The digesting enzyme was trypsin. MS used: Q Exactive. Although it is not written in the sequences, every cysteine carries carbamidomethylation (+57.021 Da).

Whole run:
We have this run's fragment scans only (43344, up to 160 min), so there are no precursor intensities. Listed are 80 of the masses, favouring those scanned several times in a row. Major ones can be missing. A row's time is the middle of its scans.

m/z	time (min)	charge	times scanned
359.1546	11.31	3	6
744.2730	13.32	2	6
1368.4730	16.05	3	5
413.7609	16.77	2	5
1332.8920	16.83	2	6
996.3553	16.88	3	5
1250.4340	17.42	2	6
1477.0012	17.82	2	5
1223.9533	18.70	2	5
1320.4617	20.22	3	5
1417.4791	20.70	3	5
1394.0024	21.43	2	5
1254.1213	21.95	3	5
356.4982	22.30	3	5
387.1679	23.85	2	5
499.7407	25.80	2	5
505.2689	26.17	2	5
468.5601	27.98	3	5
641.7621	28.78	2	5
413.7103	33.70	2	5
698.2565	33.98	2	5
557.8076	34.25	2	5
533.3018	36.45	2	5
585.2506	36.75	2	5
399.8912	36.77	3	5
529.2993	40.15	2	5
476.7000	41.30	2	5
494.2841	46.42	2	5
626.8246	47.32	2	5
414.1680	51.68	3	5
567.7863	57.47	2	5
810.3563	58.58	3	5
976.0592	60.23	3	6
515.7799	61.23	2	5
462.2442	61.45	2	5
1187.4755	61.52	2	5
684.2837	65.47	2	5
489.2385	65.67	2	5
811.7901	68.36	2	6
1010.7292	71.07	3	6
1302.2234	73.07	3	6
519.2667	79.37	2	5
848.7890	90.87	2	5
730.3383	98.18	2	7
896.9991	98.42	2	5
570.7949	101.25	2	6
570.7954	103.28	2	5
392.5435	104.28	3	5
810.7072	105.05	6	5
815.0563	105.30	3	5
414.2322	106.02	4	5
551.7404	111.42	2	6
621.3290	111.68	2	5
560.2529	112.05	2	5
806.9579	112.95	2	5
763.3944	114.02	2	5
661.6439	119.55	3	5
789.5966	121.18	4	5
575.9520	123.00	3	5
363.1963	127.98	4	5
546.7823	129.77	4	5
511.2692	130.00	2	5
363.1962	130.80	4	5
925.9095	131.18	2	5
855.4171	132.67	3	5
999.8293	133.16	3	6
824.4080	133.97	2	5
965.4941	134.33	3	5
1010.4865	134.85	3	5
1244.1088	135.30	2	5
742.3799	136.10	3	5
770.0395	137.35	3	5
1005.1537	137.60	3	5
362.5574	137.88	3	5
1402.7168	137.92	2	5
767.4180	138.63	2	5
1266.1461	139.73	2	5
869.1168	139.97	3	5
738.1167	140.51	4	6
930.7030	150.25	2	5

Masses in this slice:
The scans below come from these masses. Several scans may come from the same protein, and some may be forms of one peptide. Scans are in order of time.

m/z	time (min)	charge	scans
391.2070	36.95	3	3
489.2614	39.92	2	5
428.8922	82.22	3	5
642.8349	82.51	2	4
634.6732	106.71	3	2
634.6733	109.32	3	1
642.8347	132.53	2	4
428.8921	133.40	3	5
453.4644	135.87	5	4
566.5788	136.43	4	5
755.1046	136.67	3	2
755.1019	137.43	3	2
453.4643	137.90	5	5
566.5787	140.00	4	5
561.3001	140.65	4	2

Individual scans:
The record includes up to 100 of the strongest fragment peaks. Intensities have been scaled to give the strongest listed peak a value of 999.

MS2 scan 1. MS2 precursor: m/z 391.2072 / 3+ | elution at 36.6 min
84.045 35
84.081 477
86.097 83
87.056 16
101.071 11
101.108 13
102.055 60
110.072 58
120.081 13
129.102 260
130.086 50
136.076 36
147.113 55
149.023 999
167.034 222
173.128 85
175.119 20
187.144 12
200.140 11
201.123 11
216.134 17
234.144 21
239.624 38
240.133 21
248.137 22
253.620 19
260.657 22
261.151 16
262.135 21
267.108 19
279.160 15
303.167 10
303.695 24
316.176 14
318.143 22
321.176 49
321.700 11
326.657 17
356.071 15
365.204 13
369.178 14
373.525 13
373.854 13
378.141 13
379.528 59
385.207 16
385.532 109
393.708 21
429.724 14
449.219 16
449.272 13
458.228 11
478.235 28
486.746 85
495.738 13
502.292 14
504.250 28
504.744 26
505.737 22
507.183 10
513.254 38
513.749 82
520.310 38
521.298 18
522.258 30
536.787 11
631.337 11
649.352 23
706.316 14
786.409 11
Annotation:
  84.045 imm. E-H2O
  84.081 imm. K-NH3
  101.071 imm. Q
  101.108 a1
  102.055 imm. E
  110.072 imm. H
  120.081 b2-H2O^2
  129.102 y1-H2O
  130.086 y1-NH3
  147.113 y1
  216.134 y2-H2O
  234.144 y2
  240.133 b2-NH3
  253.620 b4-NH3^2
  260.657 y5^2
  262.135 b4^2
  303.167 y3-H2O
  316.176 y6-H2O^2
  318.143 b5-NH3^2
  321.176 y3
  326.657 b5^2
  369.178 b3-NH3
  385.207 prec-H2O^3
  385.532 prec-NH3^3
  393.708 y7^2
  449.219 y8-H2O^2
  449.272 y4
  458.228 y8^2
  502.292 y5-H2O
  504.250 b9-H2O^2
  504.744 b9-NH3^2
  513.254 b9^2
  513.749 y9-NH3^2
  520.310 y5
  522.258 y9^2
  631.337 y6-H2O
  649.352 y6
  706.316 b6-NH3
  786.409 y7
Candidates, best first:
1. KQEHEAKSSK, 99%

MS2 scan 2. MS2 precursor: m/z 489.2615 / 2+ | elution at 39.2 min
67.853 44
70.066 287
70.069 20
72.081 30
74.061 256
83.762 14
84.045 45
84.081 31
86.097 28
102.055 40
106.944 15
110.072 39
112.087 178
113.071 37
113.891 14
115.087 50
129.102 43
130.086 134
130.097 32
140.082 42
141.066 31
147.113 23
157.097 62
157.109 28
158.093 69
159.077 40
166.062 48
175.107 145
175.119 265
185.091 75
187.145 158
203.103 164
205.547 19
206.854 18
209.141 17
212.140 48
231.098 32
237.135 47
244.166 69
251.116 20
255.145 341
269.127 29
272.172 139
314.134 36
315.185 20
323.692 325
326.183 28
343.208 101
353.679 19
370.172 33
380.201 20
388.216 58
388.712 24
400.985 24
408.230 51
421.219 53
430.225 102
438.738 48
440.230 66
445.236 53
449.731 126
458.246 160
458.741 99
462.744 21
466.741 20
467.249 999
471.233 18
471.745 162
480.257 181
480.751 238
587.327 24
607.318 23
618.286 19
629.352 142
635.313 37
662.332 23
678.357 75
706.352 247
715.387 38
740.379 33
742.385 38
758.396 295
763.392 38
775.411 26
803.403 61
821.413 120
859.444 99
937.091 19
Annotation:
  70.066 imm. P
  74.061 a1
  84.045 imm. E-H2O
  102.055 imm. E
  112.087 imm. R-NH3
  157.109 y1-H2O
  158.093 y1-NH3
  175.107 a2
  175.119 y1
  185.091 b2-H2O
  203.103 b2
  231.098 int. TE
  255.145 y2-NH3
  272.172 y2
  314.134 b3-H2O
  323.692 y5^2
  326.183 y3-NH3
  343.208 y3
  353.679 b6^2
  388.216 y6^2
  430.225 y7-NH3^2
  438.738 y7^2
  480.257 prec-H2O^2
  480.751 prec-NH3^2
  607.318 a5
  618.286 b5-NH3
  629.352 y5-NH3
  635.313 b5
  678.357 a6
  706.352 b6
  758.396 y6-NH3
  775.411 a7
  803.403 b7
  859.444 y7-NH3
Candidates, best first:
1. TTERFAPR, 99%

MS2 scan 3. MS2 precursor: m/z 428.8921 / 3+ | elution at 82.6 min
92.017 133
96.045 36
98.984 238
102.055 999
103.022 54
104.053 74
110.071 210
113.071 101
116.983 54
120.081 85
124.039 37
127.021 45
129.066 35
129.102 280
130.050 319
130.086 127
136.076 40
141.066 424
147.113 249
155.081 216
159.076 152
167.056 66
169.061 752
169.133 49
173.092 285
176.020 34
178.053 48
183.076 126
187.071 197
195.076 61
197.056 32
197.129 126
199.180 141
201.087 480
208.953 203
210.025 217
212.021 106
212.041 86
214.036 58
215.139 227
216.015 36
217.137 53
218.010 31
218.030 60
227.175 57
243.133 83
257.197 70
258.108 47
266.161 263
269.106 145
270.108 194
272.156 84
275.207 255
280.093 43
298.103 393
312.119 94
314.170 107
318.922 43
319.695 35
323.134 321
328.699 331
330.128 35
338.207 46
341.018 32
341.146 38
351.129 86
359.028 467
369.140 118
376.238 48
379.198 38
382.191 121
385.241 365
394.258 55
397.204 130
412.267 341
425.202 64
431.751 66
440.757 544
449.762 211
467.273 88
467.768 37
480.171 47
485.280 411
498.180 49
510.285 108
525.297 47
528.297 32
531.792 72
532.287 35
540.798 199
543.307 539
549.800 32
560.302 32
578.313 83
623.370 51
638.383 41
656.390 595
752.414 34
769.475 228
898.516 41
Annotation:
  102.055 a1
  104.053 imm. M
  110.071 imm. H
  129.102 y1-H2O
  130.086 y1-NH3
  147.113 y1
  159.076 a2
  169.061 b2-H2O
  173.092 int. EA-CO
  183.076 int. EA-H2O
  187.071 b2
  199.180 int. IL-CO
  201.087 int. EA
  215.139 int. EI-CO
  227.175 int. IL
  243.133 int. EI
  257.197 y2-H2O
  258.108 int. GEA
  266.161 int. HK
  269.106 int. MH
  272.156 y4^2
  275.207 y2
  298.103 b3-H2O
  312.119 int. EAE-H2O
  314.170 int. AEI
  328.699 y5^2
  330.128 int. EAE
  369.140 b4-H2O
  382.191 int. LMH
  385.241 y6^2
  394.258 y3-H2O
  397.204 int. MHK
  412.267 y3
  440.757 y7-H2O^2
  449.762 y7^2
  485.280 y8^2
  498.180 b5-H2O
  510.285 int. LMHK
  525.297 y4-H2O
  540.798 y9-H2O^2
  543.307 y4
  549.800 y9^2
  578.313 y10^2
  656.390 y5
  769.475 y6
  898.516 y7
Candidates, best first:
1. EGEAEILMHKK, 99%

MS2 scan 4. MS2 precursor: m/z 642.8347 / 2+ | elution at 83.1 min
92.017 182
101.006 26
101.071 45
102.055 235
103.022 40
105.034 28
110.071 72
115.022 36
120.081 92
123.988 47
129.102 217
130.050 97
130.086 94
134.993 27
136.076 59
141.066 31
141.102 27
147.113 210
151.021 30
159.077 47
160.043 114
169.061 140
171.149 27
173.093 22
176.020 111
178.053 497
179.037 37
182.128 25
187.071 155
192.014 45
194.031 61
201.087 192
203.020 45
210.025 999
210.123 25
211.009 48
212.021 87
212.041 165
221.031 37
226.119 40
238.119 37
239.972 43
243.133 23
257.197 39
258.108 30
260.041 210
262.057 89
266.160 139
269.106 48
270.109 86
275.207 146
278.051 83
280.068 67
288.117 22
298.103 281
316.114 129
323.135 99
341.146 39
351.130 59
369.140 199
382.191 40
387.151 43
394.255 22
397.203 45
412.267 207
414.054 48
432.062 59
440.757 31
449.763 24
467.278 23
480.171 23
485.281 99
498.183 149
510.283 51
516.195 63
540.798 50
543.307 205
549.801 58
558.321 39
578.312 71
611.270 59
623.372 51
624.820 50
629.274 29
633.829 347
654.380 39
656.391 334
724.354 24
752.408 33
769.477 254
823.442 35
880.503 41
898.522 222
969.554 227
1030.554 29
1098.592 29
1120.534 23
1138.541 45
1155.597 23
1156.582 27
Same neutral mass as scan 3, in a different charge state and at about the same time. Recurring here: that scan's y4, y5, y6, y7, y7^2, y8^2, y9^2 and y10^2.
Annotation:
  102.055 a1
  110.071 imm. H
  129.102 y1-H2O
  130.086 y1-NH3
  147.113 y1
  159.077 a2
  169.061 b2-H2O
  173.093 int. EA-CO
  187.071 b2
  201.087 int. EA
  243.133 int. EI
  257.197 y2-H2O
  258.108 int. GEA
  266.160 int. HK
  269.106 int. MH
  275.207 y2
  288.117 a3
  298.103 b3-H2O
  316.114 b3
  369.140 b4-H2O
  382.191 int. LMH
  387.151 b4
  394.255 y3-H2O
  397.203 int. MHK
  412.267 y3
  440.757 y7-H2O^2
  449.763 y7^2
  485.281 y8^2
  498.183 b5-H2O
  510.283 int. LMHK
  516.195 b5
  540.798 y9-H2O^2
  543.307 y4
  549.801 y9^2
  578.312 y10^2
  611.270 b6-H2O
  629.274 b6
  633.829 prec-H2O^2
  656.391 y5
  724.354 b7-H2O
  769.477 y6
  880.503 y7-H2O
  898.522 y7
  969.554 y8
  1098.592 y9
  1120.534 b10-H2O
Candidates, best first:
1. EGEAEILMHKK, 99%

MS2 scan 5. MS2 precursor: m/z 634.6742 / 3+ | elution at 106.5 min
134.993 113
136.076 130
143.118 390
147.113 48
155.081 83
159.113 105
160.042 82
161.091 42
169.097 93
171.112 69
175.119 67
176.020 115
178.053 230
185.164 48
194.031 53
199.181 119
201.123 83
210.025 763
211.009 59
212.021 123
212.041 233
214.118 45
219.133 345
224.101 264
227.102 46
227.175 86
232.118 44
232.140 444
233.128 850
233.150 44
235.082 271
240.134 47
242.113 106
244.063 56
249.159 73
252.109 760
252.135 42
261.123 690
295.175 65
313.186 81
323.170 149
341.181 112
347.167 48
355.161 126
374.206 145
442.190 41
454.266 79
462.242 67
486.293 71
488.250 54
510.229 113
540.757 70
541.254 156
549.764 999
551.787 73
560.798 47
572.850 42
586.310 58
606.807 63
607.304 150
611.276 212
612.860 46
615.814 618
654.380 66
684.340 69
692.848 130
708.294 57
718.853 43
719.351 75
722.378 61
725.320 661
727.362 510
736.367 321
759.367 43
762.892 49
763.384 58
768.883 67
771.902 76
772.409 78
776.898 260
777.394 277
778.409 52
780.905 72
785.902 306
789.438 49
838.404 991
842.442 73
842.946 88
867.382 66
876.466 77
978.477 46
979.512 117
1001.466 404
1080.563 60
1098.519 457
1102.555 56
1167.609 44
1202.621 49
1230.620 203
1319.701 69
Annotation:
  201.123 y2-H2O
  219.133 y2
  224.101 int. PGS-H2O
  235.082 b2-NH3
  242.113 int. PGS
  252.109 b2
  341.181 int. PGSV
  355.161 int. PEQ
  442.190 int. QSPE
  454.266 int. PGSVI
  462.242 b4
  551.787 b10^2
  606.807 b11-H2O^2
  607.304 b11-NH3^2
  615.814 b11^2
  654.380 y7-H2O
  684.340 b13-NH3^2
  692.848 b13^2
  727.362 b14-H2O^2
  736.367 b14^2
  772.409 b7-NH3
  776.898 b15-H2O^2
  777.394 b15-NH3^2
  785.902 b15^2
  789.438 b7
  842.442 b16^2
  842.946 b16^2 isotope
  876.466 b8
  1102.555 b10
  1202.621 a11
  1230.620 b11
Candidates, best first:
1. NHPIKAQSPEQPGSVILS, 99%

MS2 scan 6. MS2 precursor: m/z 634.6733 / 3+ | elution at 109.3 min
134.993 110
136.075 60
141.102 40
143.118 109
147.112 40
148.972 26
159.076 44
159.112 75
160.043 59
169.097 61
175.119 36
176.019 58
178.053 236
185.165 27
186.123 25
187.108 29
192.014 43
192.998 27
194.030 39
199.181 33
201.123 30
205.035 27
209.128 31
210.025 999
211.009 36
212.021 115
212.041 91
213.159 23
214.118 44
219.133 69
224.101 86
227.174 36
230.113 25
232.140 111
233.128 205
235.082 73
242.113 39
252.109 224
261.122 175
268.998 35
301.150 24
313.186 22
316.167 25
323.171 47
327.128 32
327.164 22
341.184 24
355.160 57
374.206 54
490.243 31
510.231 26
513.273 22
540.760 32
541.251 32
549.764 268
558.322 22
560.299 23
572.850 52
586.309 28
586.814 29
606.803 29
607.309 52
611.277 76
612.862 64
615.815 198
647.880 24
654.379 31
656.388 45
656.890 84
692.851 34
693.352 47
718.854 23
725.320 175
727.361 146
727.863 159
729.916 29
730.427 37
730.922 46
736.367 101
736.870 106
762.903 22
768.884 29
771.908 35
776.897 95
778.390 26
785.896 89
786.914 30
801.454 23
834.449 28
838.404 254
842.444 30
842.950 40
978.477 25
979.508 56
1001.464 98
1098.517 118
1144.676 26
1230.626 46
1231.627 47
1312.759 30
The same precursor as scan 5, but 3 min later. Shared peaks include that scan's b2, b11, b11^2, b13^2, b14^2, b15^2, b16^2 and y2.
Annotation:
  201.123 y2-H2O
  219.133 y2
  235.082 b2-NH3
  252.109 b2
  606.803 b11-H2O^2
  615.815 b11^2
  654.379 y7-H2O
  692.851 b13^2
  693.352 b13^2 isotope
  727.361 b14-H2O^2
  727.863 b14-H2O^2 isotope
  736.367 b14^2
  736.870 b14^2 isotope
  776.897 b15-H2O^2
  785.896 b15^2
  842.444 b16^2
  842.950 b16^2 isotope
  1230.626 b11
  1231.627 b11 isotope
Candidates, best first:
1. NHPIKAQSPEQPGSVILS, 80%
2. something unlisted, 20%

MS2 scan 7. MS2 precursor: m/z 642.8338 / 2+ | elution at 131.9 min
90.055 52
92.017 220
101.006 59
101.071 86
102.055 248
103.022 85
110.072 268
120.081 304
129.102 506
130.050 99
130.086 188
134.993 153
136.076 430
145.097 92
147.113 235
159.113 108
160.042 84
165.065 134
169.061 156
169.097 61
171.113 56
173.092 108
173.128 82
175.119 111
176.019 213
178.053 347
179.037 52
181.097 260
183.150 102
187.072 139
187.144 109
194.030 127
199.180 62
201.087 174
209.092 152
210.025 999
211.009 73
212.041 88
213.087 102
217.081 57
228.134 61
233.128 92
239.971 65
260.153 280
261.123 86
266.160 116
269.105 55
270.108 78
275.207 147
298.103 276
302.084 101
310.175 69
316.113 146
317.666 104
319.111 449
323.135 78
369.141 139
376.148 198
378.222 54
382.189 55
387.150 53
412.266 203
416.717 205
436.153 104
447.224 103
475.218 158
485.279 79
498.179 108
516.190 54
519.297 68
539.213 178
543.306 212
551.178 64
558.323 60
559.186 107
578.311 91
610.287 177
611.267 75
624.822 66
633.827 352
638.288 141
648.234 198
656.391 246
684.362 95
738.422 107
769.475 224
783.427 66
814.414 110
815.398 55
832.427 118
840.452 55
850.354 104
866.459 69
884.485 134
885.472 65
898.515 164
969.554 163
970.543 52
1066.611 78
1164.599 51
The same neutral mass as scan 3, in a different charge state, but 49 min later. Shared peaks include scan 3's y2, y3, y4, y5, y6, y7, y8^2 and y10^2.
Annotation:
  102.055 a1
  110.072 imm. H
  129.102 y1-H2O
  130.086 y1-NH3
  147.113 y1
  169.061 b2-H2O
  187.072 b2
  275.207 y2
  298.103 b3-H2O
  316.113 b3
  369.141 b4-H2O
  382.189 int. LMH
  387.150 b4
  412.266 y3
  485.279 y8^2
  498.179 b5-H2O
  516.190 b5
  543.306 y4
  578.311 y10^2
  611.267 b6-H2O
  633.827 prec-H2O^2
  656.391 y5
  769.475 y6
  898.515 y7
  969.554 y8
Candidates, best first:
1. EGEAEILMHKK, 99%

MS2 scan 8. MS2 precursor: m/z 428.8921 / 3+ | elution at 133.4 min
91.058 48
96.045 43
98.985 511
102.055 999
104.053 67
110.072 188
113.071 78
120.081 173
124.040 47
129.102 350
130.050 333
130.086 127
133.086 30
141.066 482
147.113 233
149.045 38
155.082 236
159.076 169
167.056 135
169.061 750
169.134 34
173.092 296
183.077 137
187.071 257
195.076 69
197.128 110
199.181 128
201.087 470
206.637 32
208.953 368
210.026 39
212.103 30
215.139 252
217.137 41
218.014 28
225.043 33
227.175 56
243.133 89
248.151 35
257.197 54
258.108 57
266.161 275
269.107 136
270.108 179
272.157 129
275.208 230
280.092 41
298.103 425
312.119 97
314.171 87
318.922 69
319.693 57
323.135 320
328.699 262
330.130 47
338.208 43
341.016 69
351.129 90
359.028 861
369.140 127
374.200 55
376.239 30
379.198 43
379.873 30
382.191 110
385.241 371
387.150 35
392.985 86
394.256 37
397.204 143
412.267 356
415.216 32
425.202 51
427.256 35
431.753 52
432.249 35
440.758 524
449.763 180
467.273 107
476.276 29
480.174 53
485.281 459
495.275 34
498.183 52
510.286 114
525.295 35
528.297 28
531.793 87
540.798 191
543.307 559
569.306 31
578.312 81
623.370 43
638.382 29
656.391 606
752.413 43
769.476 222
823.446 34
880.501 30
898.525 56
The same precursor as scan 3, but 51 min later. The peaks in common include scan 3's y5, y5^2, y6, y6^2, y7, y7^2, y8^2 and y10^2.
Annotation:
  102.055 a1
  104.053 imm. M
  110.072 imm. H
  129.102 y1-H2O
  130.086 y1-NH3
  147.113 y1
  159.076 a2
  169.061 b2-H2O
  173.092 int. EA-CO
  183.077 int. EA-H2O
  187.071 b2
  199.181 int. IL-CO
  201.087 int. EA
  206.637 y3^2
  215.139 int. EI-CO
  227.175 int. IL
  243.133 int. EI
  257.197 y2-H2O
  258.108 int. GEA
  266.161 int. HK
  269.107 int. MH
  272.157 y4^2
  275.208 y2
  298.103 b3-H2O
  312.119 int. EAE-H2O
  314.171 int. AEI
  328.699 y5^2
  330.130 int. EAE
  369.140 b4-H2O
  382.191 int. LMH
  385.241 y6^2
  387.150 b4
  394.256 y3-H2O
  397.204 int. MHK
  412.267 y3
  427.256 int. AEIL
  440.758 y7-H2O^2
  449.763 y7^2
  476.276 y8-H2O^2
  485.281 y8^2
  495.275 int. ILMH
  498.183 b5-H2O
  510.286 int. LMHK
  525.295 y4-H2O
  540.798 y9-H2O^2
  543.307 y4
  569.306 y10-H2O^2
  578.312 y10^2
  656.391 y5
  769.476 y6
  880.501 y7-H2O
  898.525 y7
Candidates, best first:
1. EGEAEILMHKK, 99%

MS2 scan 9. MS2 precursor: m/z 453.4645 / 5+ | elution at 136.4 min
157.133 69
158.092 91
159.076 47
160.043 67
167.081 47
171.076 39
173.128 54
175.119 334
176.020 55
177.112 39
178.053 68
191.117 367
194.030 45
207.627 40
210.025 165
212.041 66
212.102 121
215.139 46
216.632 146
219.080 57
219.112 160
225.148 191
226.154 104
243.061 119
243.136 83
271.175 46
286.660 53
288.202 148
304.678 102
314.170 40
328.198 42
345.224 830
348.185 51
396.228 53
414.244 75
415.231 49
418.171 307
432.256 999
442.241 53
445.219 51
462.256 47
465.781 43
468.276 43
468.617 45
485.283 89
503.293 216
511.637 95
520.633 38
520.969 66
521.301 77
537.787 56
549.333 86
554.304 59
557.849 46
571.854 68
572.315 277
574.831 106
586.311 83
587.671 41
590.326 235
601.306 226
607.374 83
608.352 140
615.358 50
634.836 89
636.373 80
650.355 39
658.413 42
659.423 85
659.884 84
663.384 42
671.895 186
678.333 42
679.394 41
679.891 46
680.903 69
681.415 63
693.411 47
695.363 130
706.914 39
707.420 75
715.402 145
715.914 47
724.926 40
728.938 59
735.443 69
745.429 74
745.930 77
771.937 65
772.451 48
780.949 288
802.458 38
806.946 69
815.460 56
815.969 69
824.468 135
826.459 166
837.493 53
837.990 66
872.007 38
Annotation:
  158.092 y1-NH3
  159.076 int. SA
  175.119 y1
  191.117 a2
  207.627 y4-H2O^2
  215.139 int. LE-CO
  216.632 y4^2
  219.112 b2
  226.154 int. PK
  243.136 int. LE
  271.175 y2-NH3
  286.660 y6-H2O^2
  288.202 y2
  314.170 int. LEA
  328.198 y3-NH3
  345.224 y3
  414.244 y4-H2O
  415.231 y4-NH3
  432.256 y4
  462.256 b8^2
  485.283 y5-H2O
  503.293 y5
  520.969 b14^3
  521.301 b14^3 isotope
  572.315 y6-H2O
  574.831 b10^2
  587.671 b16^3
  590.326 y6
  601.306 b5
  608.352 int. PREPK
  615.358 b11-H2O^2
  671.895 b12-H2O^2
  680.903 b12^2
  745.429 b13^2
  745.930 b13^2 isotope
  771.937 b14-H2O^2
  780.949 b14^2
  826.459 b7
  837.493 b15^2
  837.990 b15^2 isotope
  872.007 b16-H2O^2
Candidates, best first:
1. FAPREPKPPKVLEALSASGLR, 99%

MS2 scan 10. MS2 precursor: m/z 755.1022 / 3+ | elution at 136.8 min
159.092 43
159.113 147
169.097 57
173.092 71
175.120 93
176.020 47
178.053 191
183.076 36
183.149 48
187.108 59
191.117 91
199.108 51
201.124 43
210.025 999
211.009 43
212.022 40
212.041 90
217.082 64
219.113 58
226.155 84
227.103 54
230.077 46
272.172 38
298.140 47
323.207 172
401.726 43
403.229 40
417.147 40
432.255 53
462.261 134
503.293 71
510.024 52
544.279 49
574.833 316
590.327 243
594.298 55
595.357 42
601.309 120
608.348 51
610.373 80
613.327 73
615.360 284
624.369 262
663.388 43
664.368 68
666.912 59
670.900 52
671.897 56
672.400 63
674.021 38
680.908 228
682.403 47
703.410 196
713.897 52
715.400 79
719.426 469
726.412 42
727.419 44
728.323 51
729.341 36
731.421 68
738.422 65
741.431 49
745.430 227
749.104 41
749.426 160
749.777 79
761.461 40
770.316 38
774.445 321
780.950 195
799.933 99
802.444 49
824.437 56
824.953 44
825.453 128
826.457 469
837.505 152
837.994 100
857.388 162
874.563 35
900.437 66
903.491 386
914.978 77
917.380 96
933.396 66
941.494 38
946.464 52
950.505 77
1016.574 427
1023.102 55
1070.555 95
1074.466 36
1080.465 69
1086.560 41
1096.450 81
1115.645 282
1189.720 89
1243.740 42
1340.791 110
The same neutral mass as scan 9, at another charge and at about the same time. The peaks in common include that scan's b10^2, b12^2, b13^2, b14^2, y1, y4, y5 and y6.
Annotation:
  169.097 int. AP
  175.120 y1
  191.117 a2
  199.108 int. EP-CO
  201.124 int. LS
  219.113 b2
  226.155 int. PK
  227.103 int. EP
  323.207 int. PKP
  432.255 y4
  462.261 b8^2
  503.293 y5
  574.833 b10^2
  590.327 y6
  601.309 b5
  608.348 int. PREPK
  615.360 b11-H2O^2
  624.369 b11^2
  670.900 y13^2
  671.897 b12-H2O^2
  672.400 b12-NH3^2
  680.908 b12^2
  682.403 y19^3
  703.410 y7
  719.426 y14^2
  745.430 b13^2
  749.104 prec-H2O^3
  749.426 prec-NH3^3
  774.445 y8
  780.950 b14^2
  826.457 b7
  903.491 y9
  1016.574 y10
  1023.102 y19^2
  1115.645 y11
  1243.740 y12
  1340.791 y13
Candidates, best first:
1. FAPREPKPPKVLEALSASGLR, 99%

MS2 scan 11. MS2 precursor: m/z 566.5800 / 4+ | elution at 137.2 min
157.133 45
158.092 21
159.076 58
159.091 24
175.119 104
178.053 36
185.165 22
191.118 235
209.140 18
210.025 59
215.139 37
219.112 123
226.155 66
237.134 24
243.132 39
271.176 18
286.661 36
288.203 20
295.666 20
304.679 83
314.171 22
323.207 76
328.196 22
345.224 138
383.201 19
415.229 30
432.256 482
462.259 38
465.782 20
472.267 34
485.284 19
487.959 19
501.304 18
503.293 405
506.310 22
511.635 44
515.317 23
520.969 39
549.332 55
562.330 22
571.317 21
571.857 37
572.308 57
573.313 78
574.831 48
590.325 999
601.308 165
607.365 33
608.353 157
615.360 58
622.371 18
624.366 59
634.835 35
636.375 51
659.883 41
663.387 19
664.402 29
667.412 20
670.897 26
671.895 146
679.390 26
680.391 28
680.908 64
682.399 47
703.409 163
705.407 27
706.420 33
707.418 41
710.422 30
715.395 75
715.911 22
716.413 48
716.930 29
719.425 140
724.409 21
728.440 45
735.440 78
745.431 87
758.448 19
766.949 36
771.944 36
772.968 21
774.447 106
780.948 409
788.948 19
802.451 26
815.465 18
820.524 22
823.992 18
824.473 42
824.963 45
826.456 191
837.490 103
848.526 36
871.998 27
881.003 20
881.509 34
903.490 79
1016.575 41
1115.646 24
Same neutral mass as scan 9, at another charge. Recurring here: scan 9's b14^3, b15^2, y1, y2, y3, y4, y5 and y6.
Annotation:
  158.092 y1-NH3
  159.076 int. SA
  175.119 y1
  191.118 a2
  215.139 int. LE-CO
  219.112 b2
  226.155 int. PK
  243.132 int. LE
  271.176 y2-NH3
  286.661 y6-H2O^2
  288.203 y2
  295.666 y6^2
  314.171 int. LEA
  323.207 int. PKP
  328.196 y3-NH3
  345.224 y3
  383.201 int. PRE
  415.229 y4-NH3
  432.256 y4
  462.259 b8^2
  472.267 b4
  485.284 y5-H2O
  503.293 y5
  520.969 b14^3
  573.313 a5
  574.831 b10^2
  590.325 y6
  601.308 b5
  608.353 int. PREPK
  615.360 b11-H2O^2
  622.371 y12^2
  624.366 b11^2
  664.402 int. PPKVLE
  670.897 y13^2
  680.908 b12^2
  682.399 y19^3
  703.409 y7
  705.407 int. PREPKP
  710.422 y14-H2O^2
  719.425 y14^2
  745.431 b13^2
  771.944 b14-H2O^2
  774.447 y8
  780.948 b14^2
  826.456 b7
  837.490 b15^2
  871.998 b16-H2O^2
  881.003 b16^2
  881.509 b16^2 isotope
  903.490 y9
  1016.575 y10
  1115.646 y11
Candidates, best first:
1. FAPREPKPPKVLEALSASGLR, 99%

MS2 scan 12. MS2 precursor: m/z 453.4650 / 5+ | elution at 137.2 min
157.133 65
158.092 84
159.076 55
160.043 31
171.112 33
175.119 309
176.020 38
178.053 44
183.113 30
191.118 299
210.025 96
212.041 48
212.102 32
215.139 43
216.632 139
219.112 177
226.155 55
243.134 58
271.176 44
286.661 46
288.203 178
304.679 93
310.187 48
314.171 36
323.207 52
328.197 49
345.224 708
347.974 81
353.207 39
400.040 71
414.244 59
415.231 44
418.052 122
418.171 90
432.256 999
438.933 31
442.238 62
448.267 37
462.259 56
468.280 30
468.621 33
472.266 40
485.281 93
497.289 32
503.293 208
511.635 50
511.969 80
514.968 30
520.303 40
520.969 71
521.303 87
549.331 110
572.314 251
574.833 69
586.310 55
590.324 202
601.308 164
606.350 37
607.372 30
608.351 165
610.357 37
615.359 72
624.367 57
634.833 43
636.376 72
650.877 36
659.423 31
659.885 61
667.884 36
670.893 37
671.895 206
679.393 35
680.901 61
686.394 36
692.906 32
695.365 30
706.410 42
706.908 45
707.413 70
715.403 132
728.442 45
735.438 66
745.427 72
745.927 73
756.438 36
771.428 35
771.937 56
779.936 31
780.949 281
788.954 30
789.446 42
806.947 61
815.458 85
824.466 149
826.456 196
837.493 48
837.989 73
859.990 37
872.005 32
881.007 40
The same neutral mass as scan 11, in a different charge state and at about the same time. Recurring here: that scan's b16^2, y1, y2, y3, y4, y5, y6 and y13^2.
Annotation:
  158.092 y1-NH3
  159.076 int. SA
  171.112 int. GL
  175.119 y1
  191.118 a2
  215.139 int. LE-CO
  216.632 y4^2
  219.112 b2
  226.155 int. PK
  243.134 int. LE
  271.176 y2-NH3
  286.661 y6-H2O^2
  288.203 y2
  314.171 int. LEA
  323.207 int. PKP
  328.197 y3-NH3
  345.224 y3
  414.244 y4-H2O
  415.231 y4-NH3
  432.256 y4
  462.259 b8^2
  472.266 b4
  485.281 y5-H2O
  497.289 b13^3
  503.293 y5
  520.969 b14^3
  521.303 b14^3 isotope
  572.314 y6-H2O
  574.833 b10^2
  590.324 y6
  601.308 b5
  608.351 int. PREPK
  615.359 b11-H2O^2
  624.367 b11^2
  670.893 y13^2
  680.901 b12^2
  745.427 b13^2
  745.927 b13^2 isotope
  756.438 y8-H2O
  771.937 b14-H2O^2
  780.949 b14^2
  826.456 b7
  837.493 b15^2
  837.989 b15^2 isotope
  872.005 b16-H2O^2
  881.007 b16^2
Candidates, best first:
1. FAPREPKPPKVLEALSASGLR, 99%

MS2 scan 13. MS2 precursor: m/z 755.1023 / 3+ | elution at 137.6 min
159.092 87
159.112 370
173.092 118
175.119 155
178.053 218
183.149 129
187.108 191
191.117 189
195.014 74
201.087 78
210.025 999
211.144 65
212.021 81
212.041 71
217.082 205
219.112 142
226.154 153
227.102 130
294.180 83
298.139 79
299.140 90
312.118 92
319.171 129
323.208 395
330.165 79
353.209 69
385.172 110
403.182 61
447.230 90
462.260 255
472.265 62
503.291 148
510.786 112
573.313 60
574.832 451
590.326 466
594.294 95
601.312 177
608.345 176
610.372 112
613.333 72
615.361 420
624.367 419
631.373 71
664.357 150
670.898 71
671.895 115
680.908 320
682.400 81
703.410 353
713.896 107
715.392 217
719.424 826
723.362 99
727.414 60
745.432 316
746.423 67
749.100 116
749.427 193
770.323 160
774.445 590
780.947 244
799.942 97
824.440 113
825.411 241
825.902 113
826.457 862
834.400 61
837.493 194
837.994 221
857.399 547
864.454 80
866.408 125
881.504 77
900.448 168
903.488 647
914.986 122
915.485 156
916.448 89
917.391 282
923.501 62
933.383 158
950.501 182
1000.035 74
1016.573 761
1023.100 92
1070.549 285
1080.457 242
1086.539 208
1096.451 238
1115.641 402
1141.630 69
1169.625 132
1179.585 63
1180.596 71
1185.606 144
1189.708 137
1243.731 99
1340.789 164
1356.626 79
The same precursor as scan 10. Shared peaks include scan 10's y10, y11, y12, y13, y13^2, y14^2, y19^2 and y19^3.
Annotation:
  173.092 int. EA-CO
  175.119 y1
  191.117 a2
  201.087 int. EA
  219.112 b2
  226.154 int. PK
  227.102 int. EP
  323.208 int. PKP
  462.260 b8^2
  472.265 b4
  503.291 y5
  510.786 b9^2
  573.313 a5
  574.832 b10^2
  590.326 y6
  601.312 b5
  615.361 b11-H2O^2
  624.367 b11^2
  670.898 y13^2
  671.895 b12-H2O^2
  680.908 b12^2
  682.400 y19^3
  703.410 y7
  719.424 y14^2
  745.432 b13^2
  749.100 prec-H2O^3
  749.427 prec-NH3^3
  774.445 y8
  780.947 b14^2
  826.457 b7
  837.493 b15^2
  837.994 b15^2 isotope
  903.488 y9
  923.501 b8
  1016.573 y10
  1023.100 y19^2
  1115.641 y11
  1243.731 y12
  1340.789 y13
Candidates, best first:
1. FAPREPKPPKVLEALSASGLR, 99%

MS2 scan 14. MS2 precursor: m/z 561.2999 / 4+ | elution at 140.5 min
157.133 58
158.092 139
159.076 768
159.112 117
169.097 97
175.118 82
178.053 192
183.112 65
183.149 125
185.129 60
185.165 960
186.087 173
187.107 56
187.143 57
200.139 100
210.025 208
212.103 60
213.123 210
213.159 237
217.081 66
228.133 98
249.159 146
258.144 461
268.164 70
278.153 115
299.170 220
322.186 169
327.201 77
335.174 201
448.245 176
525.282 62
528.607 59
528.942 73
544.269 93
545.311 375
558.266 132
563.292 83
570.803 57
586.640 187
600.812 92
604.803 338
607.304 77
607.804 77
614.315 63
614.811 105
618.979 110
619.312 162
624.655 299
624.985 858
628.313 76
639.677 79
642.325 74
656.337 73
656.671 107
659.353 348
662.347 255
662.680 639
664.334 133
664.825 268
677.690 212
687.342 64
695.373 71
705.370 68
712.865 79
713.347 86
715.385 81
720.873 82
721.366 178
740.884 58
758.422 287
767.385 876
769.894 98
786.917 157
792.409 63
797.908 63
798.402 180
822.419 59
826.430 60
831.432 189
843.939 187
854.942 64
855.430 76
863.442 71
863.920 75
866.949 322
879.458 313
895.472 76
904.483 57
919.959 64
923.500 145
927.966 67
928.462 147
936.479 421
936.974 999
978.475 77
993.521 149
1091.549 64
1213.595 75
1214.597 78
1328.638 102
Annotation:
  159.076 b2
  258.144 b3
  268.164 int. PLG
  278.153 y2
  299.170 int. INA
  327.201 int. VIN
  335.174 y3
  448.245 y8^2
  545.311 y5
  586.640 y16^3
  624.655 y17^3
  642.325 y6-NH3
  659.353 y6
  662.347 y18^3
  695.373 y19^3
  758.422 y7
  786.917 y14^2
  792.409 b15^2
  843.939 y15^2
  879.458 y16^2
  895.472 y8
  927.966 y17-NH3^2
  928.462 y17-NH3^2 isotope
  936.479 y17^2
Candidates, best first:
1. SAVINANYRISGTHVNPLGMK, 99%

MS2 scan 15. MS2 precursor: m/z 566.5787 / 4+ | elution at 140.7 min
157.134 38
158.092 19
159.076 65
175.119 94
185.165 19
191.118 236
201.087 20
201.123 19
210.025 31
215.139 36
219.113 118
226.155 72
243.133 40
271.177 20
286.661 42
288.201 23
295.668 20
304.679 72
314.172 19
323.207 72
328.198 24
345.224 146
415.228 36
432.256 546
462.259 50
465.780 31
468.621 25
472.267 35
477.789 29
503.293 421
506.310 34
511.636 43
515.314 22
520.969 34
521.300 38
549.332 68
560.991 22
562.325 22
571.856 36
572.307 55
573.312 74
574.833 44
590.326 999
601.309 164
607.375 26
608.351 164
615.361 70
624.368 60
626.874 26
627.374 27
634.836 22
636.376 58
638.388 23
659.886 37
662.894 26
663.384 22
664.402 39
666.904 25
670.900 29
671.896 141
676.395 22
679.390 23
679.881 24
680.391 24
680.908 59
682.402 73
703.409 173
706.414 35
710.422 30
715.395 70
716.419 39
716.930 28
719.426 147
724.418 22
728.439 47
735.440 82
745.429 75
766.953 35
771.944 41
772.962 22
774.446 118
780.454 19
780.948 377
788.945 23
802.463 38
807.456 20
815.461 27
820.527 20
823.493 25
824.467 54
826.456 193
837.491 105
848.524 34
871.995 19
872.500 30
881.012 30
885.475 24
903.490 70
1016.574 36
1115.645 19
The same neutral mass as scan 9, at another charge, but 4 min later. The peaks in common include scan 9's b14^3, b15^2, y1, y2, y3, y4, y5 and y6.
Annotation:
  158.092 y1-NH3
  159.076 int. SA
  175.119 y1
  191.118 a2
  201.087 int. EA
  201.123 int. LS
  215.139 int. LE-CO
  219.113 b2
  226.155 int. PK
  243.133 int. LE
  271.177 y2-NH3
  286.661 y6-H2O^2
  288.201 y2
  295.668 y6^2
  314.172 int. LEA
  323.207 int. PKP
  328.198 y3-NH3
  345.224 y3
  415.228 y4-NH3
  432.256 y4
  462.259 b8^2
  472.267 b4
  503.293 y5
  520.969 b14^3
  521.300 b14^3 isotope
  562.325 prec-NH3^4
  573.312 a5
  574.833 b10^2
  590.326 y6
  601.309 b5
  608.351 int. PREPK
  615.361 b11-H2O^2
  624.368 b11^2
  638.388 int. PKVLEA
  664.402 int. PPKVLE
  670.900 y13^2
  680.908 b12^2
  682.402 y19^3
  703.409 y7
  710.422 y14-H2O^2
  719.426 y14^2
  745.429 b13^2
  771.944 b14-H2O^2
  774.446 y8
  780.948 b14^2
  823.493 y16-NH3^2
  826.456 b7
  837.491 b15^2
  871.995 b16-H2O^2
  872.500 b16-NH3^2
  881.012 b16^2
  885.475 y9-H2O
  903.490 y9
  1016.574 y10
  1115.645 y11
Candidates, best first:
1. FAPREPKPPKVLEALSASGLR, 99%

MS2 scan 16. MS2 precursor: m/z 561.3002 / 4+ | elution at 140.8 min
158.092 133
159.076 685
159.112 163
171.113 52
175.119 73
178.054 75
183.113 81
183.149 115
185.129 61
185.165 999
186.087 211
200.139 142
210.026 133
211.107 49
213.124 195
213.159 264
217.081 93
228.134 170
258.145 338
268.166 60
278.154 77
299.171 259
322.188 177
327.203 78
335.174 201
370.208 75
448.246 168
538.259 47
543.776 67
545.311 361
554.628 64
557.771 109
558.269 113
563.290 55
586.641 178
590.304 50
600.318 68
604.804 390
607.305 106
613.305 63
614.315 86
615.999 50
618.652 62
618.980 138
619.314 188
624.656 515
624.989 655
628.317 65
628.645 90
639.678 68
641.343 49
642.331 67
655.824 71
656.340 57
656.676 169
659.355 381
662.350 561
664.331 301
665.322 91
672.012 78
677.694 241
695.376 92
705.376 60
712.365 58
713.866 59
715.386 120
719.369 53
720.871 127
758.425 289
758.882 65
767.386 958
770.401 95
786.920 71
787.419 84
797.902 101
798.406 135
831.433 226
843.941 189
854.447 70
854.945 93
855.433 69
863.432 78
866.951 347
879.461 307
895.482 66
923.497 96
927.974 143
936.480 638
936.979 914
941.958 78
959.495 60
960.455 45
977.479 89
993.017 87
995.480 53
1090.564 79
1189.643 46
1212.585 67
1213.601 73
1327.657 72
The same precursor as scan 14 and at about the same time. The peaks in common include scan 14's y14^2, y15^2, y16^2, y16^3, y17^2, y17^3, y18^3 and y19^3.
Annotation:
  159.076 b2
  258.145 b3
  268.166 int. PLG
  278.154 y2
  299.171 int. INA
  327.203 int. VIN
  335.174 y3
  448.246 y8^2
  545.311 y5
  586.641 y16^3
  624.656 y17^3
  624.989 y17^3 isotope
  642.331 y6-NH3
  659.355 y6
  662.350 y18^3
  695.376 y19^3
  758.425 y7
  786.920 y14^2
  787.419 y14^2 isotope
  843.941 y15^2
  879.461 y16^2
  895.482 y8
  927.974 y17-NH3^2
  936.480 y17^2
  936.979 y17^2 isotope
  993.017 y18^2
  1189.643 b11
Candidates, best first:
1. SAVINANYRISGTHVNPLGMK, 99%

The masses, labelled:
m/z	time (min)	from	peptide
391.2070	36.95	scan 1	KQEHEAKSSK
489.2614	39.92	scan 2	TTERFAPR
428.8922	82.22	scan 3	EGEAEILMHKK
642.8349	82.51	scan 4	EGEAEILMHKK
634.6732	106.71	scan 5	NHPIKAQSPEQPGSVILS
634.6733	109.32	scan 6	NHPIKAQSPEQPGSVILS (uncertain)
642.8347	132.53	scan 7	EGEAEILMHKK
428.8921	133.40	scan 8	EGEAEILMHKK
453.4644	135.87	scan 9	FAPREPKPPKVLEALSASGLR
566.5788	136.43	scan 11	FAPREPKPPKVLEALSASGLR
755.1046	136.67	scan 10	FAPREPKPPKVLEALSASGLR
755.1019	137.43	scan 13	FAPREPKPPKVLEALSASGLR
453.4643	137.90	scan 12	FAPREPKPPKVLEALSASGLR
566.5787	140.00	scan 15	FAPREPKPPKVLEALSASGLR
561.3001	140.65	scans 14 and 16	SAVINANYRISGTHVNPLGMK